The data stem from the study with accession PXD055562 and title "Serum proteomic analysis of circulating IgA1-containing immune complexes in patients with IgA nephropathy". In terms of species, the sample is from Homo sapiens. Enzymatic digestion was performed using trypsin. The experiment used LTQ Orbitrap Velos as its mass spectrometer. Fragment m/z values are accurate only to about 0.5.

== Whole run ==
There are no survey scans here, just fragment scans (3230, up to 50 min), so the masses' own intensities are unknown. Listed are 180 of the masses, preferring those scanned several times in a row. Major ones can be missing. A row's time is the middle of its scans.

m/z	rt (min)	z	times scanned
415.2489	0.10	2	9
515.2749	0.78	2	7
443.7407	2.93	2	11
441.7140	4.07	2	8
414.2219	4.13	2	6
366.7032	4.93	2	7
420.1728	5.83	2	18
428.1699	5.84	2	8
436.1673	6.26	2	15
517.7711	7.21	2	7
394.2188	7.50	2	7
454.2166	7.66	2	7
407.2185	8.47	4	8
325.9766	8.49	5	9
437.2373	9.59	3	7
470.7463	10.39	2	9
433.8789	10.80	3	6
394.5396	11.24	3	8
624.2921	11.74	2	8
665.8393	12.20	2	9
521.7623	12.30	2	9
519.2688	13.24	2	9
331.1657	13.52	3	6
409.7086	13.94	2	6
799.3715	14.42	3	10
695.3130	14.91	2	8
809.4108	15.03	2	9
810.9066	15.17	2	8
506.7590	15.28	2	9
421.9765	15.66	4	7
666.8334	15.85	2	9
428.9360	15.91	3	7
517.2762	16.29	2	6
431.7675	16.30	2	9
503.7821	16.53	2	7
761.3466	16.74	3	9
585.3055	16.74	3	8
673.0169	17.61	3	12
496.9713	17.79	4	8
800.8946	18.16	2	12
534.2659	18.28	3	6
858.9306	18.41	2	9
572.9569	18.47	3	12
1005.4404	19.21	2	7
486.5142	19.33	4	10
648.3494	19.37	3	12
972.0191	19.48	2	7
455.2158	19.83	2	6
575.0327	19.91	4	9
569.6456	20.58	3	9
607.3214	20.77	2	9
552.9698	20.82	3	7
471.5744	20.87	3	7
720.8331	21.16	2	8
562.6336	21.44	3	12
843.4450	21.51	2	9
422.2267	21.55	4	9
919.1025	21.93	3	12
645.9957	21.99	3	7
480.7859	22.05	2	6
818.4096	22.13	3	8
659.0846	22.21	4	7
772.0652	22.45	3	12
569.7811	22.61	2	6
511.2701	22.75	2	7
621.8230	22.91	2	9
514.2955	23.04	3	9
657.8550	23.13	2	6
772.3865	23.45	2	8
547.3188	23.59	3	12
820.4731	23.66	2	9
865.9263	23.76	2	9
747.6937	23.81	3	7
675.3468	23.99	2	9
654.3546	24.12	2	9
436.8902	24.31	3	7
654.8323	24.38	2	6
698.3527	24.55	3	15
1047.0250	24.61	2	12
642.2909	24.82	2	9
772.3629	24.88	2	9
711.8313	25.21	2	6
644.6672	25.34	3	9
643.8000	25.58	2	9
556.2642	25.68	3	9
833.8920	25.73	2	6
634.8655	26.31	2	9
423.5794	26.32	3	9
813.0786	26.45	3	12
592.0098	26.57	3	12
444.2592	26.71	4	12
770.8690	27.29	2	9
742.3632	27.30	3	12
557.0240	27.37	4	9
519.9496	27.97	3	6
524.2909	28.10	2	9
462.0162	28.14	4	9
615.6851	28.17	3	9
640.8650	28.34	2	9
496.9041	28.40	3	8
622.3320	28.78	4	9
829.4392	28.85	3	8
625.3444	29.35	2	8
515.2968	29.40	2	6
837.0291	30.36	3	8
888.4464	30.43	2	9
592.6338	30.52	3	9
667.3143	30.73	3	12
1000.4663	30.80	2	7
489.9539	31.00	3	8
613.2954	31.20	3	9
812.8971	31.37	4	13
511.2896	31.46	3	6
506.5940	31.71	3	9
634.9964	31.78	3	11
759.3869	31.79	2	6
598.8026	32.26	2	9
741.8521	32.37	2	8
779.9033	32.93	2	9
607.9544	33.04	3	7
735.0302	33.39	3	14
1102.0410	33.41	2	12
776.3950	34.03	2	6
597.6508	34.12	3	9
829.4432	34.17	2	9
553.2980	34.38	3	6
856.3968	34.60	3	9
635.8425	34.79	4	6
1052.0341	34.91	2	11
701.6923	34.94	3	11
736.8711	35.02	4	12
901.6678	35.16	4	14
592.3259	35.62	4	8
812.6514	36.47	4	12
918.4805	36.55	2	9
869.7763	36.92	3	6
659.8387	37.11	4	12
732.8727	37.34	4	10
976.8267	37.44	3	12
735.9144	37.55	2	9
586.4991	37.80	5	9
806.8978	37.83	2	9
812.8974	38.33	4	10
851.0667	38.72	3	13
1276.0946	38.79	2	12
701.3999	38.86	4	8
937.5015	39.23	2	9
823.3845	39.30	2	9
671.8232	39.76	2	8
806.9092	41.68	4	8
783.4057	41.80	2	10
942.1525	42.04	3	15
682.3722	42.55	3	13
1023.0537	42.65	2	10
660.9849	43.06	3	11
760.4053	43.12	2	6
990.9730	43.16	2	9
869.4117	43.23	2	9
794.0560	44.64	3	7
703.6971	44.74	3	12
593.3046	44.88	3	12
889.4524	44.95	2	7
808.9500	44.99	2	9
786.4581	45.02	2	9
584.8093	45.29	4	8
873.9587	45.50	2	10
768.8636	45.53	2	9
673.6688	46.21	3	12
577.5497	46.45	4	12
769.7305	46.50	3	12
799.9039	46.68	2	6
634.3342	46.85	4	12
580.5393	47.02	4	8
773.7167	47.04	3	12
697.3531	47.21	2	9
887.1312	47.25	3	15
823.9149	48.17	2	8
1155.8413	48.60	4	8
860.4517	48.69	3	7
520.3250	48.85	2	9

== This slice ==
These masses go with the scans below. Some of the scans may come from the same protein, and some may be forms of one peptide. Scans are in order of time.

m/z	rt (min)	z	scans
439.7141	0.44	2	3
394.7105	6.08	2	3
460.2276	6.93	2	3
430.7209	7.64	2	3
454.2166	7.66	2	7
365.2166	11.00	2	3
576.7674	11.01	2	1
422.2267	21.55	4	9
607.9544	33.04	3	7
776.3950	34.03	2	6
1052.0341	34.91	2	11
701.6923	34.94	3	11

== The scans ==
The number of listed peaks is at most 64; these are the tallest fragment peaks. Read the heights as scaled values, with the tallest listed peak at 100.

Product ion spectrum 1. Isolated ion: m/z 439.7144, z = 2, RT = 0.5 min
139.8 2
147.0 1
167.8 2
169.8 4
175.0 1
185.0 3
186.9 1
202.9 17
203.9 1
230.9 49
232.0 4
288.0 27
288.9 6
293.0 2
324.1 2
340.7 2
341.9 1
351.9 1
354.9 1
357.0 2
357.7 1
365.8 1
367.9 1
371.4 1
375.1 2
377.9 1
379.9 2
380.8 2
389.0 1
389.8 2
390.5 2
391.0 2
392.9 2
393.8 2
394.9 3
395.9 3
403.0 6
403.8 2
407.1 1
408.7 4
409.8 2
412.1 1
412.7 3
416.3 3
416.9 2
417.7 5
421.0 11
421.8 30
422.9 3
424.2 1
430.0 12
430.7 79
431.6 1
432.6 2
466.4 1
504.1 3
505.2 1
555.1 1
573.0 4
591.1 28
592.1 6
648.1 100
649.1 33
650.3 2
Peptide candidates:
1. TEGSTDLR - 0.99
Peak annotations: 202.9: a2; 230.9: b2; 288.0: y2 or b3; 357.0: b4-H2O; 403.0: y3; 430.7: p-H2O++; 504.1: y4; 505.2: y4 13C; 573.0: b6-H2O; 591.1: b6 or y5; 648.1: y6; 649.1: y6 13C

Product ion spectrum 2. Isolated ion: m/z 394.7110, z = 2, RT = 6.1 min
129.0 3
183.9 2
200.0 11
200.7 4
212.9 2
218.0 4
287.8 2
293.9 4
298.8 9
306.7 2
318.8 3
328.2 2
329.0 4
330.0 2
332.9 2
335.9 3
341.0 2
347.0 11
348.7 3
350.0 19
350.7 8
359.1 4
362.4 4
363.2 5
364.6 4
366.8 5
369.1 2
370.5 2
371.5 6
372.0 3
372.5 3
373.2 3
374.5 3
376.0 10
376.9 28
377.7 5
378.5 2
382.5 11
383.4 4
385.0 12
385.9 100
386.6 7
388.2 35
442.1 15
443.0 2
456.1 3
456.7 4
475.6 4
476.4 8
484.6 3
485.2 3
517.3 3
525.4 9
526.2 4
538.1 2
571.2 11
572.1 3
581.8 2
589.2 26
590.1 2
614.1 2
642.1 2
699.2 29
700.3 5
Peptide candidates:
1. AKLEEQA - 0.99
Peak annotations: 200.0: b2; 218.0: y2; 329.0: y3-H2O; 347.0: y3; 350.0: b6++ or y6-H2O++; 385.9: p-H2O++; 442.1: b4; 443.0: b4 13C; 571.2: b5; 589.2: y5; 590.1: y5 13C; 699.2: b6

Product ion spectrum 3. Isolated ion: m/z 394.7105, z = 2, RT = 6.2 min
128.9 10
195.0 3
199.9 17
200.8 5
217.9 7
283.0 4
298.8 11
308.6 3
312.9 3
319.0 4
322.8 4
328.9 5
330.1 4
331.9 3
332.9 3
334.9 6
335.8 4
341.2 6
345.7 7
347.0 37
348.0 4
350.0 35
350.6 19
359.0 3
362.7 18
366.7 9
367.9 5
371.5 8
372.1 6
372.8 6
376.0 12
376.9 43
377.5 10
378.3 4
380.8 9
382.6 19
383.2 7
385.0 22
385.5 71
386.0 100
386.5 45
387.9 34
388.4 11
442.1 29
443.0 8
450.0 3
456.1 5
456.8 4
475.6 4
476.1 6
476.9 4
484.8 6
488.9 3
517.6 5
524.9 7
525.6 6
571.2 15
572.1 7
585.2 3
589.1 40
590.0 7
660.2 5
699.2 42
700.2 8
Same precursor as scan 2 and at about the same time. Shared peaks include that scan's b2, b4, b5, b6, y2, y3 and y5.
Peptide candidates:
1. AKLEEQA - 0.98
Peak annotations: 199.9: b2; 217.9: y2; 347.0: y3; 350.0: b6++ or y6-H2O++; 386.0: p-H2O++; 442.1: b4; 443.0: b4 13C; 571.2: b5; 589.1: y5; 590.0: y5 13C; 699.2: b6

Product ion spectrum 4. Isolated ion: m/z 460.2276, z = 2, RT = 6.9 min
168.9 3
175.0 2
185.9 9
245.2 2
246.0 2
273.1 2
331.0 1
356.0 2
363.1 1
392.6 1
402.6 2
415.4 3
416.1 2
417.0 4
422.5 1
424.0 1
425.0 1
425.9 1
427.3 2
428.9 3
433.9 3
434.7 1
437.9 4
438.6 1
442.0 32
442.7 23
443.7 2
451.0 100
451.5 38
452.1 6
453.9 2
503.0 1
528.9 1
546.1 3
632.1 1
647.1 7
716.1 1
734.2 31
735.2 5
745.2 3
Peptide candidates:
1. GQSTEELR - 0.99
Peak annotations: 168.9: b2-NH3; 185.9: b2; 417.0: y3; 451.0: p-H2O++; 546.1: y4; 647.1: y5; 734.2: y6; 735.2: y6 13C; 745.2: b7

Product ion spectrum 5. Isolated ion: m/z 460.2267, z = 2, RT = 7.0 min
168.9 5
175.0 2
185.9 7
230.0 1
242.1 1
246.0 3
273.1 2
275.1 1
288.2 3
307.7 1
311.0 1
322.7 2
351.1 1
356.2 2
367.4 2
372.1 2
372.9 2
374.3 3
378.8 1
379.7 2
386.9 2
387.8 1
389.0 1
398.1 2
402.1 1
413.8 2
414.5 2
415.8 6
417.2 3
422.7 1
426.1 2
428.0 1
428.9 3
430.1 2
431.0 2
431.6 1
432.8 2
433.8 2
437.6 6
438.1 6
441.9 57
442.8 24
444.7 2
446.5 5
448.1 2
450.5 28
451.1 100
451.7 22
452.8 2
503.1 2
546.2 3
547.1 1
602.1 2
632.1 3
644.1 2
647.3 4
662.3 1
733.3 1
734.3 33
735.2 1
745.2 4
Same precursor as scan 4 and at about the same time. Shared peaks include scan 4's b2, b7, y3, y4, y5 and y6.
Peptide candidates:
1. GQSTEELR - 0.99
Peak annotations: 185.9: b2; 288.2: y2; 417.2: y3; 451.1: p-H2O++; 503.1: b5; 546.2: y4; 547.1: y4 13C; 632.1: b6; 647.3: y5; 734.3: y6; 735.2: y6 13C; 745.2: b7

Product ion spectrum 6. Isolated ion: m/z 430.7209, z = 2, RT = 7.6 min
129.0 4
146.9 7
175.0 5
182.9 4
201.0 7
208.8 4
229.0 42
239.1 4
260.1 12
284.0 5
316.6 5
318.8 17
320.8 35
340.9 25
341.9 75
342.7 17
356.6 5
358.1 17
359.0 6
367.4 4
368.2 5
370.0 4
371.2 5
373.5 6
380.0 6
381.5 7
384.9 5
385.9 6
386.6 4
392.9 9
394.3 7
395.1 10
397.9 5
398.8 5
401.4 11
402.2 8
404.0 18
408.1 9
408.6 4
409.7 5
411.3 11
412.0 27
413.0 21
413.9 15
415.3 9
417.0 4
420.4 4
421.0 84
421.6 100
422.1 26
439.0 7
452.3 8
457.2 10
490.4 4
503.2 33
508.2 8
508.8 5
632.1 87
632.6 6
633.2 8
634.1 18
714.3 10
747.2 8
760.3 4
Peptide candidates:
1. LDEVKEQ - 0.90
Peak annotations: 129.0: y1-H2O; 146.9: y1; 201.0: a2; 229.0: b2; 316.6: y5++; 358.1: b3; 359.0: b3 13C; 421.6: p-H2O++; 457.2: b4; 503.2: y4; 632.1: y5; 714.3: b6; 747.2: y6

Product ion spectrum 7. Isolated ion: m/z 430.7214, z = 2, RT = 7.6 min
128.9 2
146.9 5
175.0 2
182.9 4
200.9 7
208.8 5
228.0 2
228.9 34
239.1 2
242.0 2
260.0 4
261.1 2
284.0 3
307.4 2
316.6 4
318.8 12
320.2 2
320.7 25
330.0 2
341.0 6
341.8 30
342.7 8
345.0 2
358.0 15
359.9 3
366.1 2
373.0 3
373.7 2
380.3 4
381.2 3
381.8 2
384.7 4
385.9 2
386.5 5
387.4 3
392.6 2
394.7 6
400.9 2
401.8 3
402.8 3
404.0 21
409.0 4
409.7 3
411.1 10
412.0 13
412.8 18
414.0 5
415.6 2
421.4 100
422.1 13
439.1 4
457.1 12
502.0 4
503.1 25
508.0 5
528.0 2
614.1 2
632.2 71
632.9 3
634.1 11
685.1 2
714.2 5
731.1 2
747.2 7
The same precursor as scan 6 and at about the same time. Recurring here: scan 6's b2, b3, b4, b6, y1, y4, y5 and y6.
Peptide candidates:
1. LDEVKEQ - 0.90
Peak annotations: 128.9: y1-H2O; 146.9: y1; 200.9: a2; 228.9: b2; 330.0: a3; 358.0: b3; 404.0: y3; 421.4: p-H2O++; 439.1: b4-H2O; 457.1: b4; 503.1: y4; 614.1: y5-H2O; 632.2: y5; 714.2: b6; 747.2: y6

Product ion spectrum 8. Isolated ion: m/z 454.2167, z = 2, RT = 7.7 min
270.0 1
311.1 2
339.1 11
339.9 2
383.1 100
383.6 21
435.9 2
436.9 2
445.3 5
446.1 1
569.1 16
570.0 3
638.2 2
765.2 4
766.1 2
Peptide candidates:
1. AAPVPSDNH - 0.95
Peak annotations: 270.0: y2; 339.1: b4; 383.1: y7++; 445.3: p-H2O++; 569.1: y5; 570.0: y5 13C; 638.2: b7; 765.2: y7; 766.1: y7 13C

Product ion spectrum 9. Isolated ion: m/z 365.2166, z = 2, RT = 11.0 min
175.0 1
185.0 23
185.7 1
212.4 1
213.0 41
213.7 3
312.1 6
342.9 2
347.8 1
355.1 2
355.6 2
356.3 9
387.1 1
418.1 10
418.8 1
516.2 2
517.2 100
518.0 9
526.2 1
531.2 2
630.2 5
Peptide candidates:
1. VLEAAAR - 0.80
2. none of these - 0.20
Peak annotations: 185.0: a2; 213.0: b2; 356.3: p-H2O++; 517.2: y5; 518.0: y5 13C; 630.2: y6

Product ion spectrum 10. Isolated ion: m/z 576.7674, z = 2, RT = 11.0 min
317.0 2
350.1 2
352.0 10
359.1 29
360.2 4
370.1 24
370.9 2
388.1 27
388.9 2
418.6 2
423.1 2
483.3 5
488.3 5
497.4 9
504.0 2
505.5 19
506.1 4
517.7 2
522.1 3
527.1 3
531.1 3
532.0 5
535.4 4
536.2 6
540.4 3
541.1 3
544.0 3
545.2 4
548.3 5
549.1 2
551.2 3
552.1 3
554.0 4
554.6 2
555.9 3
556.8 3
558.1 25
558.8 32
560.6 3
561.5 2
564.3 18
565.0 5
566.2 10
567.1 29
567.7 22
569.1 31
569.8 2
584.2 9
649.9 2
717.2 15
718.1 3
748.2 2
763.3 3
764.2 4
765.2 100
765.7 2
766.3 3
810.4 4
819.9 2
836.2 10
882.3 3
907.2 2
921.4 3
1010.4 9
Relative to scan 8, the neutral mass is about 245.10 Da heavier. The peaks in common include scan 8's y5 and y7. Moved by the same mass: that scan's b4 to 584.2 (b7 here).
Peptide candidates:
1. GTSAAPVPSDNH - 0.99
Peak annotations: 317.0: b4; 370.1: b5-H2O; 388.1: b5; 388.9: b5 13C; 551.2: y5-H2O; 566.2: b7-H2O; 567.7: p-H2O++; 569.1: y5; 584.2: b7; 748.2: y7-NH3; 765.2: y7; 836.2: y8

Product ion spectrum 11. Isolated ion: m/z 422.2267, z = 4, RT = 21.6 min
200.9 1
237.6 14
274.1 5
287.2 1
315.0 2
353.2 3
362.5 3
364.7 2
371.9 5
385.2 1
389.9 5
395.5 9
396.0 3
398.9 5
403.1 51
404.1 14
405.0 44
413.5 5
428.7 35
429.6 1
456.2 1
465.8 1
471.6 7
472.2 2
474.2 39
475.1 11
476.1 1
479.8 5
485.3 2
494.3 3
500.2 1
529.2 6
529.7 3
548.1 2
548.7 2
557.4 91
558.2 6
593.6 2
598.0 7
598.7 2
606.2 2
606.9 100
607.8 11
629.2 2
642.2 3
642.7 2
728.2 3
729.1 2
Peptide candidates:
1. DRLDEVKEQVAEVR - 0.99
Peak annotations: 237.6: y4++; 274.1: y2; 364.7: b6++; 403.1: y3; 404.1: y3 13C; 405.0: b10+++; 428.7: b7++ or b11+++; 474.2: y4; 475.1: y4 13C; 479.8: y8++; 529.2: y9++; 557.4: b9++; 606.9: b10++; 728.2: b6; 729.1: b6 13C

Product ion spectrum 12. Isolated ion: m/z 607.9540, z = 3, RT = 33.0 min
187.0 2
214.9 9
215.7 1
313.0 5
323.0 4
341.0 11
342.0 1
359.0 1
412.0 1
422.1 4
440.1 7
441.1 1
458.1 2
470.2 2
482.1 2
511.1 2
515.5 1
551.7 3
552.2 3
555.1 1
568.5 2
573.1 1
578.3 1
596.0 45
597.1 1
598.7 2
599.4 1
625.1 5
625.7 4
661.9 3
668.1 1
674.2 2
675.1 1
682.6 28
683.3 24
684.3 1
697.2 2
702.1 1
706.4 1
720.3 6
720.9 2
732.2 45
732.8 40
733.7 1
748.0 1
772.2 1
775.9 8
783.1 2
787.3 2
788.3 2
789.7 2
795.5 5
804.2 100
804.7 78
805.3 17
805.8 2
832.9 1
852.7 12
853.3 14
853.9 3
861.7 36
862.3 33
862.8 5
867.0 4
Peptide candidates:
1. VDGSVDFYRDWATYK - 0.99
Peak annotations: 214.9: b2; 341.0: b4-H2O; 551.7: y8++; 625.7: y9++; 661.9: b11-H2O++; 682.6: y10++; 720.3: b7; 732.2: y11++; 775.9: y12++; 795.5: y13-H2O++; 804.2: y13++; 853.3: y14-H2O++ or y14-NH3++; 861.7: y14++

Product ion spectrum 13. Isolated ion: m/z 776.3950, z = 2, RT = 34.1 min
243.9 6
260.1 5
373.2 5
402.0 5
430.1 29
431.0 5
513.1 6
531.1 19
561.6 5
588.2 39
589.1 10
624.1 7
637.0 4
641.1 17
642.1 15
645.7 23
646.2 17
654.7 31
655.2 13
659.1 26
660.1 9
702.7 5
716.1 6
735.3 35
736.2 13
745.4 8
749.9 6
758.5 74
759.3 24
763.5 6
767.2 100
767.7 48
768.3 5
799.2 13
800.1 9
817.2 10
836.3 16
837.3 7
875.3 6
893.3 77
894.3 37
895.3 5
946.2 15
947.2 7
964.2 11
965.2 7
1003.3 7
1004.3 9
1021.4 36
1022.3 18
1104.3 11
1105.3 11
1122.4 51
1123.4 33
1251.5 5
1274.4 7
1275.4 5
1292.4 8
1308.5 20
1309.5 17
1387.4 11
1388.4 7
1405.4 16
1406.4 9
Peptide candidates:
1. GWGETQGTFGTGLLK - 0.99
Peak annotations: 243.9: b2; 260.1: y2; 373.2: y3; 402.0: a4; 430.1: y4; 431.0: y4 13C; 513.1: b5-H2O; 531.1: y5 or b5; 588.2: y6; 589.1: y6 13C; 641.1: b6-H2O; 645.7: y13-H2O++; 654.7: y13++; 659.1: b6; 660.1: b6 13C; 716.1: b7; 735.3: y7; 736.2: y7 13C; 767.2: p-H2O++; 799.2: b8-H2O; 817.2: b8; 836.3: y8; 837.3: y8 13C; 875.3: y9-H2O; 893.3: y9; 894.3: y9 13C; 946.2: b9-H2O; 964.2: b9; 965.2: b9 13C; 1004.3: b10-NH3 or y10-NH3; 1021.4: y10; 1022.3: y10 13C; 1104.3: b11-H2O; 1105.3: b11-NH3; 1122.4: y11; 1123.4: y11 13C; 1251.5: y12; 1274.4: b13-H2O; 1292.4: b13; 1308.5: y13; 1309.5: y13 13C; 1387.4: b14-H2O; 1405.4: b14; 1406.4: b14 13C

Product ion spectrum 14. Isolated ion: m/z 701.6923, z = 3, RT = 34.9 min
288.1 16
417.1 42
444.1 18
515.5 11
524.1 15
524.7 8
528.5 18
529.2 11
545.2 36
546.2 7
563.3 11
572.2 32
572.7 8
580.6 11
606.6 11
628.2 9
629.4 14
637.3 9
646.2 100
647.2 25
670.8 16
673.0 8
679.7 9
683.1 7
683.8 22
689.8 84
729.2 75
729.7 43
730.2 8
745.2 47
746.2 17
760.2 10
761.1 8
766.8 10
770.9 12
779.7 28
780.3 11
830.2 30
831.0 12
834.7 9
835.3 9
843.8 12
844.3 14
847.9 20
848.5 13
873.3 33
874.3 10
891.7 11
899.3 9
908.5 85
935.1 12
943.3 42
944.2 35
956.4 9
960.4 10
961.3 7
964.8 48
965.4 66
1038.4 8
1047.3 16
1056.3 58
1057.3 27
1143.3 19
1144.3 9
Peptide candidates:
1. (+42.01)-MNRHHLQDHFLEIDKK - 0.80
2. none of these - 0.20
Peak annotations: 288.1: b2; 444.1: b3; 515.5: y8++; 563.3: b4-H2O; 572.2: b13+++; 572.7: y9++; 606.6: b9++; 637.3: y10++; 670.8: b10-H2O++; 745.2: y6; 746.2: y6 13C; 830.2: y13++; 848.5: b13-H2O++; 908.5: y14++; 965.4: y15++

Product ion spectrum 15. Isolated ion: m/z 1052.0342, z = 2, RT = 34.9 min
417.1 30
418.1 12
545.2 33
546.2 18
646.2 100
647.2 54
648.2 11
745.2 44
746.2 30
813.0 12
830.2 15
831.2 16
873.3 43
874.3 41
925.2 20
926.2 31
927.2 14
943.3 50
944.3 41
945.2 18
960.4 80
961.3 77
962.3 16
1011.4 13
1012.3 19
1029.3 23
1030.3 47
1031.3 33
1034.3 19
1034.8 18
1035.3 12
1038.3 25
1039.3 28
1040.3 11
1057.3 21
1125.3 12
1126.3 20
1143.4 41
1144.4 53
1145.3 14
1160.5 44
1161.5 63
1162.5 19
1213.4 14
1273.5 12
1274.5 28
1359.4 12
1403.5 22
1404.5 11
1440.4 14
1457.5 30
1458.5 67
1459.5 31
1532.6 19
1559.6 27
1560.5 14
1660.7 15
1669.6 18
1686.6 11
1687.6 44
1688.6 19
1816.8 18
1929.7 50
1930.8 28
Peptide candidates: unidentified

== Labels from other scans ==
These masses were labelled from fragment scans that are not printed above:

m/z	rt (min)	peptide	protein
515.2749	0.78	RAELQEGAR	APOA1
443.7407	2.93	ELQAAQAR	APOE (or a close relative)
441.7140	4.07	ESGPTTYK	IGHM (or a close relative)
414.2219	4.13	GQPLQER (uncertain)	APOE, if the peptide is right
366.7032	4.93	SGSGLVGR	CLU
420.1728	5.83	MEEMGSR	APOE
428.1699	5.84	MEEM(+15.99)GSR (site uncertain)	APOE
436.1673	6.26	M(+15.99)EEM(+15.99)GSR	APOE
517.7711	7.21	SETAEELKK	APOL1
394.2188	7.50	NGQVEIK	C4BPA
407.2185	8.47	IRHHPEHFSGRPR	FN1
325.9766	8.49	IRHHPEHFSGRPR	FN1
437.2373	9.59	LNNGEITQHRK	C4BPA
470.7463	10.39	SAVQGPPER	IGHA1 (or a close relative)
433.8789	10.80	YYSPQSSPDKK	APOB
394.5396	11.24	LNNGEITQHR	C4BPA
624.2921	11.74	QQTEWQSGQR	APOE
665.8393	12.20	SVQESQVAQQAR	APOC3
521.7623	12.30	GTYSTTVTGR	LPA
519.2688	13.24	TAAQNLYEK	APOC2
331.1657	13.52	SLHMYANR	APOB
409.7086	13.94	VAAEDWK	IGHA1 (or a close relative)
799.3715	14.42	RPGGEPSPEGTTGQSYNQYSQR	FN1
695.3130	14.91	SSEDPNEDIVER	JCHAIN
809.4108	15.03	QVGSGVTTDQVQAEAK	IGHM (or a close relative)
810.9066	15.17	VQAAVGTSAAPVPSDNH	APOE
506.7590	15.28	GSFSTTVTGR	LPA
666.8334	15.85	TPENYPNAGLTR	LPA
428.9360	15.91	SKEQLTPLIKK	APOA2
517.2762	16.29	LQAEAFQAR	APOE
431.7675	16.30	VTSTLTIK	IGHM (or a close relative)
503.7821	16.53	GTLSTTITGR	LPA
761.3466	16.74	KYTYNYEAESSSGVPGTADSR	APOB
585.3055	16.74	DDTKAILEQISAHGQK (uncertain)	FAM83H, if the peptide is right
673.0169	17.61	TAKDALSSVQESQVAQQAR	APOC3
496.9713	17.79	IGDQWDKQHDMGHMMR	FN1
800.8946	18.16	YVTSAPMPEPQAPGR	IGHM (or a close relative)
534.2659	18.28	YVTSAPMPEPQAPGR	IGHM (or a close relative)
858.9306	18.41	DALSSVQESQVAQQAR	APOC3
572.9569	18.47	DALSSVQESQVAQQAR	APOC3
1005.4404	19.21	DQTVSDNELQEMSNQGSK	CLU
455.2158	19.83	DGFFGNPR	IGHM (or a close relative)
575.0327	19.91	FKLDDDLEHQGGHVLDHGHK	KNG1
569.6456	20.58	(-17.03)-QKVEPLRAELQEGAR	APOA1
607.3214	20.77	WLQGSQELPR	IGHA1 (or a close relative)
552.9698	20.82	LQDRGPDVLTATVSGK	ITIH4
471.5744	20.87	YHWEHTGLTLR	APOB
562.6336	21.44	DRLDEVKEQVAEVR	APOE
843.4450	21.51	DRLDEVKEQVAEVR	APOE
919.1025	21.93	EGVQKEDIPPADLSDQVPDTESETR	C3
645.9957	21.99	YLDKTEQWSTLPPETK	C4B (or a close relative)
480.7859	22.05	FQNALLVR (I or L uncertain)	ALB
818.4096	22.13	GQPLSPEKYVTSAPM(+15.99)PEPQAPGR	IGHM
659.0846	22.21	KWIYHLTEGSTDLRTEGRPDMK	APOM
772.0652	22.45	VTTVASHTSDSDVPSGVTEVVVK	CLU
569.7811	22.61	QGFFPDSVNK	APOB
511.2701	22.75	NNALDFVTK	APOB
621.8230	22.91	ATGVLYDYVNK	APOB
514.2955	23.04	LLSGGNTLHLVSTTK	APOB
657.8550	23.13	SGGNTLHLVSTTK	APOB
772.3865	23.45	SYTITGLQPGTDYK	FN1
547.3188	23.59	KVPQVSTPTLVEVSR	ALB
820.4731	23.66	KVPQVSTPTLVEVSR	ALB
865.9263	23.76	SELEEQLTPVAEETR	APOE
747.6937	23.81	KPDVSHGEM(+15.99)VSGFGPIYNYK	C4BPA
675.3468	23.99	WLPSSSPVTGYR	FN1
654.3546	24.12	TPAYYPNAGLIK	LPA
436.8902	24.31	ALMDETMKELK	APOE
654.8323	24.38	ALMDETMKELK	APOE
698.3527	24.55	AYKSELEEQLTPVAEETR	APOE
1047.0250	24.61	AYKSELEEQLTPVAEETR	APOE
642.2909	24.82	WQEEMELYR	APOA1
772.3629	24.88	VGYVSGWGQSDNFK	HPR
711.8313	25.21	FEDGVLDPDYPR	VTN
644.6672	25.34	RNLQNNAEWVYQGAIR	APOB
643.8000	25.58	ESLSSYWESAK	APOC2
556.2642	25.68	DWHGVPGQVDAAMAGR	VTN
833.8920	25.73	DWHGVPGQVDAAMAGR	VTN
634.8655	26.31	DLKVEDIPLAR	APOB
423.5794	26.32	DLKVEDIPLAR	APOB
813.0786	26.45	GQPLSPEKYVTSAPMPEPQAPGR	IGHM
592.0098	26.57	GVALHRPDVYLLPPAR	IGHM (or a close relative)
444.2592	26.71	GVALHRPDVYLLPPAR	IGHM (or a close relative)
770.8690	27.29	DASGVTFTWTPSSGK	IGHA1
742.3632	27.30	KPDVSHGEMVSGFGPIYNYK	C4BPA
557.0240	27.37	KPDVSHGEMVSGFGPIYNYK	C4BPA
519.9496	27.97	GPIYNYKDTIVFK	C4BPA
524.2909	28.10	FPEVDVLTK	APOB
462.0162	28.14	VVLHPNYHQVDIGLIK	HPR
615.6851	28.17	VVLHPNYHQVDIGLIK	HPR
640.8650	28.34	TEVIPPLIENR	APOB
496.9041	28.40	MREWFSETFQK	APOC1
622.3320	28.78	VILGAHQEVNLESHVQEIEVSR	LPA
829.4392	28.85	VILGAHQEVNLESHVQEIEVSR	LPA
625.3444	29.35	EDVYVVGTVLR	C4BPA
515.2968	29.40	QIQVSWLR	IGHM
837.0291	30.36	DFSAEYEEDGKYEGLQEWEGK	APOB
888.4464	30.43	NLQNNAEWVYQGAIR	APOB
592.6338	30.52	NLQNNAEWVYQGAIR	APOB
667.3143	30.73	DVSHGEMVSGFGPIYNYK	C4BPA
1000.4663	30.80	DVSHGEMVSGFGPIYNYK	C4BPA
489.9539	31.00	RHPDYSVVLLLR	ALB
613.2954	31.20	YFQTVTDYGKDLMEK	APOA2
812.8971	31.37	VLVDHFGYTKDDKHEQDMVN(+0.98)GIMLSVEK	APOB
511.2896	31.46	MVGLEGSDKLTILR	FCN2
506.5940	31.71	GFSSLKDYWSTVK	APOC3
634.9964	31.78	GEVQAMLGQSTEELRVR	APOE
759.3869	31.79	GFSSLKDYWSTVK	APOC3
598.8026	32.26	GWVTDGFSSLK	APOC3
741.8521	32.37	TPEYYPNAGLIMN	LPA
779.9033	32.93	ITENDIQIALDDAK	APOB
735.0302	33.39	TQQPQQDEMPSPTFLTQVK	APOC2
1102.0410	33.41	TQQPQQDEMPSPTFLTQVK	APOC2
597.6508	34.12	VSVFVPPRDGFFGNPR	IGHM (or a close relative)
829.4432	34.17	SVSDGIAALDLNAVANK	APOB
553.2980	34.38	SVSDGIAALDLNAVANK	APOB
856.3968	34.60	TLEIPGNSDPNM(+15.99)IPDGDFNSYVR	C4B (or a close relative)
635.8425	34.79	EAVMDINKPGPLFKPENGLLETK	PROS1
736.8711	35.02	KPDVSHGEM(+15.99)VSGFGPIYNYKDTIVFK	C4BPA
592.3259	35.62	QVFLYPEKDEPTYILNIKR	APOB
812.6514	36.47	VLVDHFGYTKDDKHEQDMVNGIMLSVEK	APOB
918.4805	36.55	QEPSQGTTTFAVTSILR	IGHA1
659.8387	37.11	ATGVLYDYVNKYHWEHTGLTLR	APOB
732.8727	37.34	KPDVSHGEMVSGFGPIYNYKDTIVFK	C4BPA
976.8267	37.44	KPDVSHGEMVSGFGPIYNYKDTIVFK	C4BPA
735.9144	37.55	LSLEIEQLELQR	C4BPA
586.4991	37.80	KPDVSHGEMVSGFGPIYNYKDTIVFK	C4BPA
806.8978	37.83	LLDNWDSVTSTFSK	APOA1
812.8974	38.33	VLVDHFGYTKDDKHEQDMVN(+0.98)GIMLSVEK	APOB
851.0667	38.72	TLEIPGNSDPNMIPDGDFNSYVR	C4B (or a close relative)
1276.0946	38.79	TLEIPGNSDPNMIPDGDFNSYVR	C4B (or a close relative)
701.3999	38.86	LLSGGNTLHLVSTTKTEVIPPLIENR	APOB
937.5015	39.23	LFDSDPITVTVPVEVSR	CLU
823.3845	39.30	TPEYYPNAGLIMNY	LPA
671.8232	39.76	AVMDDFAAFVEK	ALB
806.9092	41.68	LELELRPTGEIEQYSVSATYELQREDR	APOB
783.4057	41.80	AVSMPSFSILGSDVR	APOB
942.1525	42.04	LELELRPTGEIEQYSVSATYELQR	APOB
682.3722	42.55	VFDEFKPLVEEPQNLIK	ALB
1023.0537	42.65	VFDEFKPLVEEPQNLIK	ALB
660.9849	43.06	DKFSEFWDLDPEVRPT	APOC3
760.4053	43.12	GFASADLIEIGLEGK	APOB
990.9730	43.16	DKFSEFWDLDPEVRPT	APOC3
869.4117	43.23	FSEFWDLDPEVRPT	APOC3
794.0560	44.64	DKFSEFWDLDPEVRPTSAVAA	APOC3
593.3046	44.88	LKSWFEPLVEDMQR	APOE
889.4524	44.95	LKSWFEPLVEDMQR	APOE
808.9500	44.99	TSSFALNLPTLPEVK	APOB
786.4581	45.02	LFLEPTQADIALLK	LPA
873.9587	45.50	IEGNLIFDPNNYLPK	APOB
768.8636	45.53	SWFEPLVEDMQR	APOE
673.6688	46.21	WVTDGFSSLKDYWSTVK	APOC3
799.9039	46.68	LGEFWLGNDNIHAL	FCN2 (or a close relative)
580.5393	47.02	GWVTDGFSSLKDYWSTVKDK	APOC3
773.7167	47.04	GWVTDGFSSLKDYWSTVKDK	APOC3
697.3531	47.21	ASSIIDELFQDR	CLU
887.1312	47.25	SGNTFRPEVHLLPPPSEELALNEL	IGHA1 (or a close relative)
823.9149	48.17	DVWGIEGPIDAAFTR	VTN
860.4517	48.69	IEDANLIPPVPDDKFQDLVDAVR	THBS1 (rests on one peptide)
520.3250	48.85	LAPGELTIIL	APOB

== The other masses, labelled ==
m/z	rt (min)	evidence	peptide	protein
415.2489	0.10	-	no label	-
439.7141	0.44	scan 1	TEGSTDLR	APOM
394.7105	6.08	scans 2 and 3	AKLEEQA	APOE
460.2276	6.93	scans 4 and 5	GQSTEELR	APOE
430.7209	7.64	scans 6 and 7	LDEVKEQ	APOE
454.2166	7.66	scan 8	AAPVPSDNH	APOE
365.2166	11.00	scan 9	VLEAAAR (uncertain)	FAM83H, if the peptide is right
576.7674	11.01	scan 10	GTSAAPVPSDNH	APOE
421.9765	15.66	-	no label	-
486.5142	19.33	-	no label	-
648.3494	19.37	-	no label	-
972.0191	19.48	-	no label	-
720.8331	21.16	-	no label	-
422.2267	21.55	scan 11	DRLDEVKEQVAEVR	APOE
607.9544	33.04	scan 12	VDGSVDFYRDWATYK	FCN2
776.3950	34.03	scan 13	GWGETQGTFGTGLLK	LPA
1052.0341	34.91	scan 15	no label	-
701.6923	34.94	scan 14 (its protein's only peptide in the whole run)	(+42.01)-MNRHHLQDHFLEIDKK (uncertain)	HCAR2 (or a close relative), if the peptide is right (rests on one peptide)
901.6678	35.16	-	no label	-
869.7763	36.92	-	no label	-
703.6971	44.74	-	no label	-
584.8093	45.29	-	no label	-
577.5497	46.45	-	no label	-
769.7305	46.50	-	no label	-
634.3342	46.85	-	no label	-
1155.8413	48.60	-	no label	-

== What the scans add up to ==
- Scans 2, 3, 4, 5, 6, 7, 8, 10 and 11: 6 peptides of Apolipoprotein E (APOE, P02649). These scans cover residues 145-152, 245-265 and 306-317 of its 317 residues.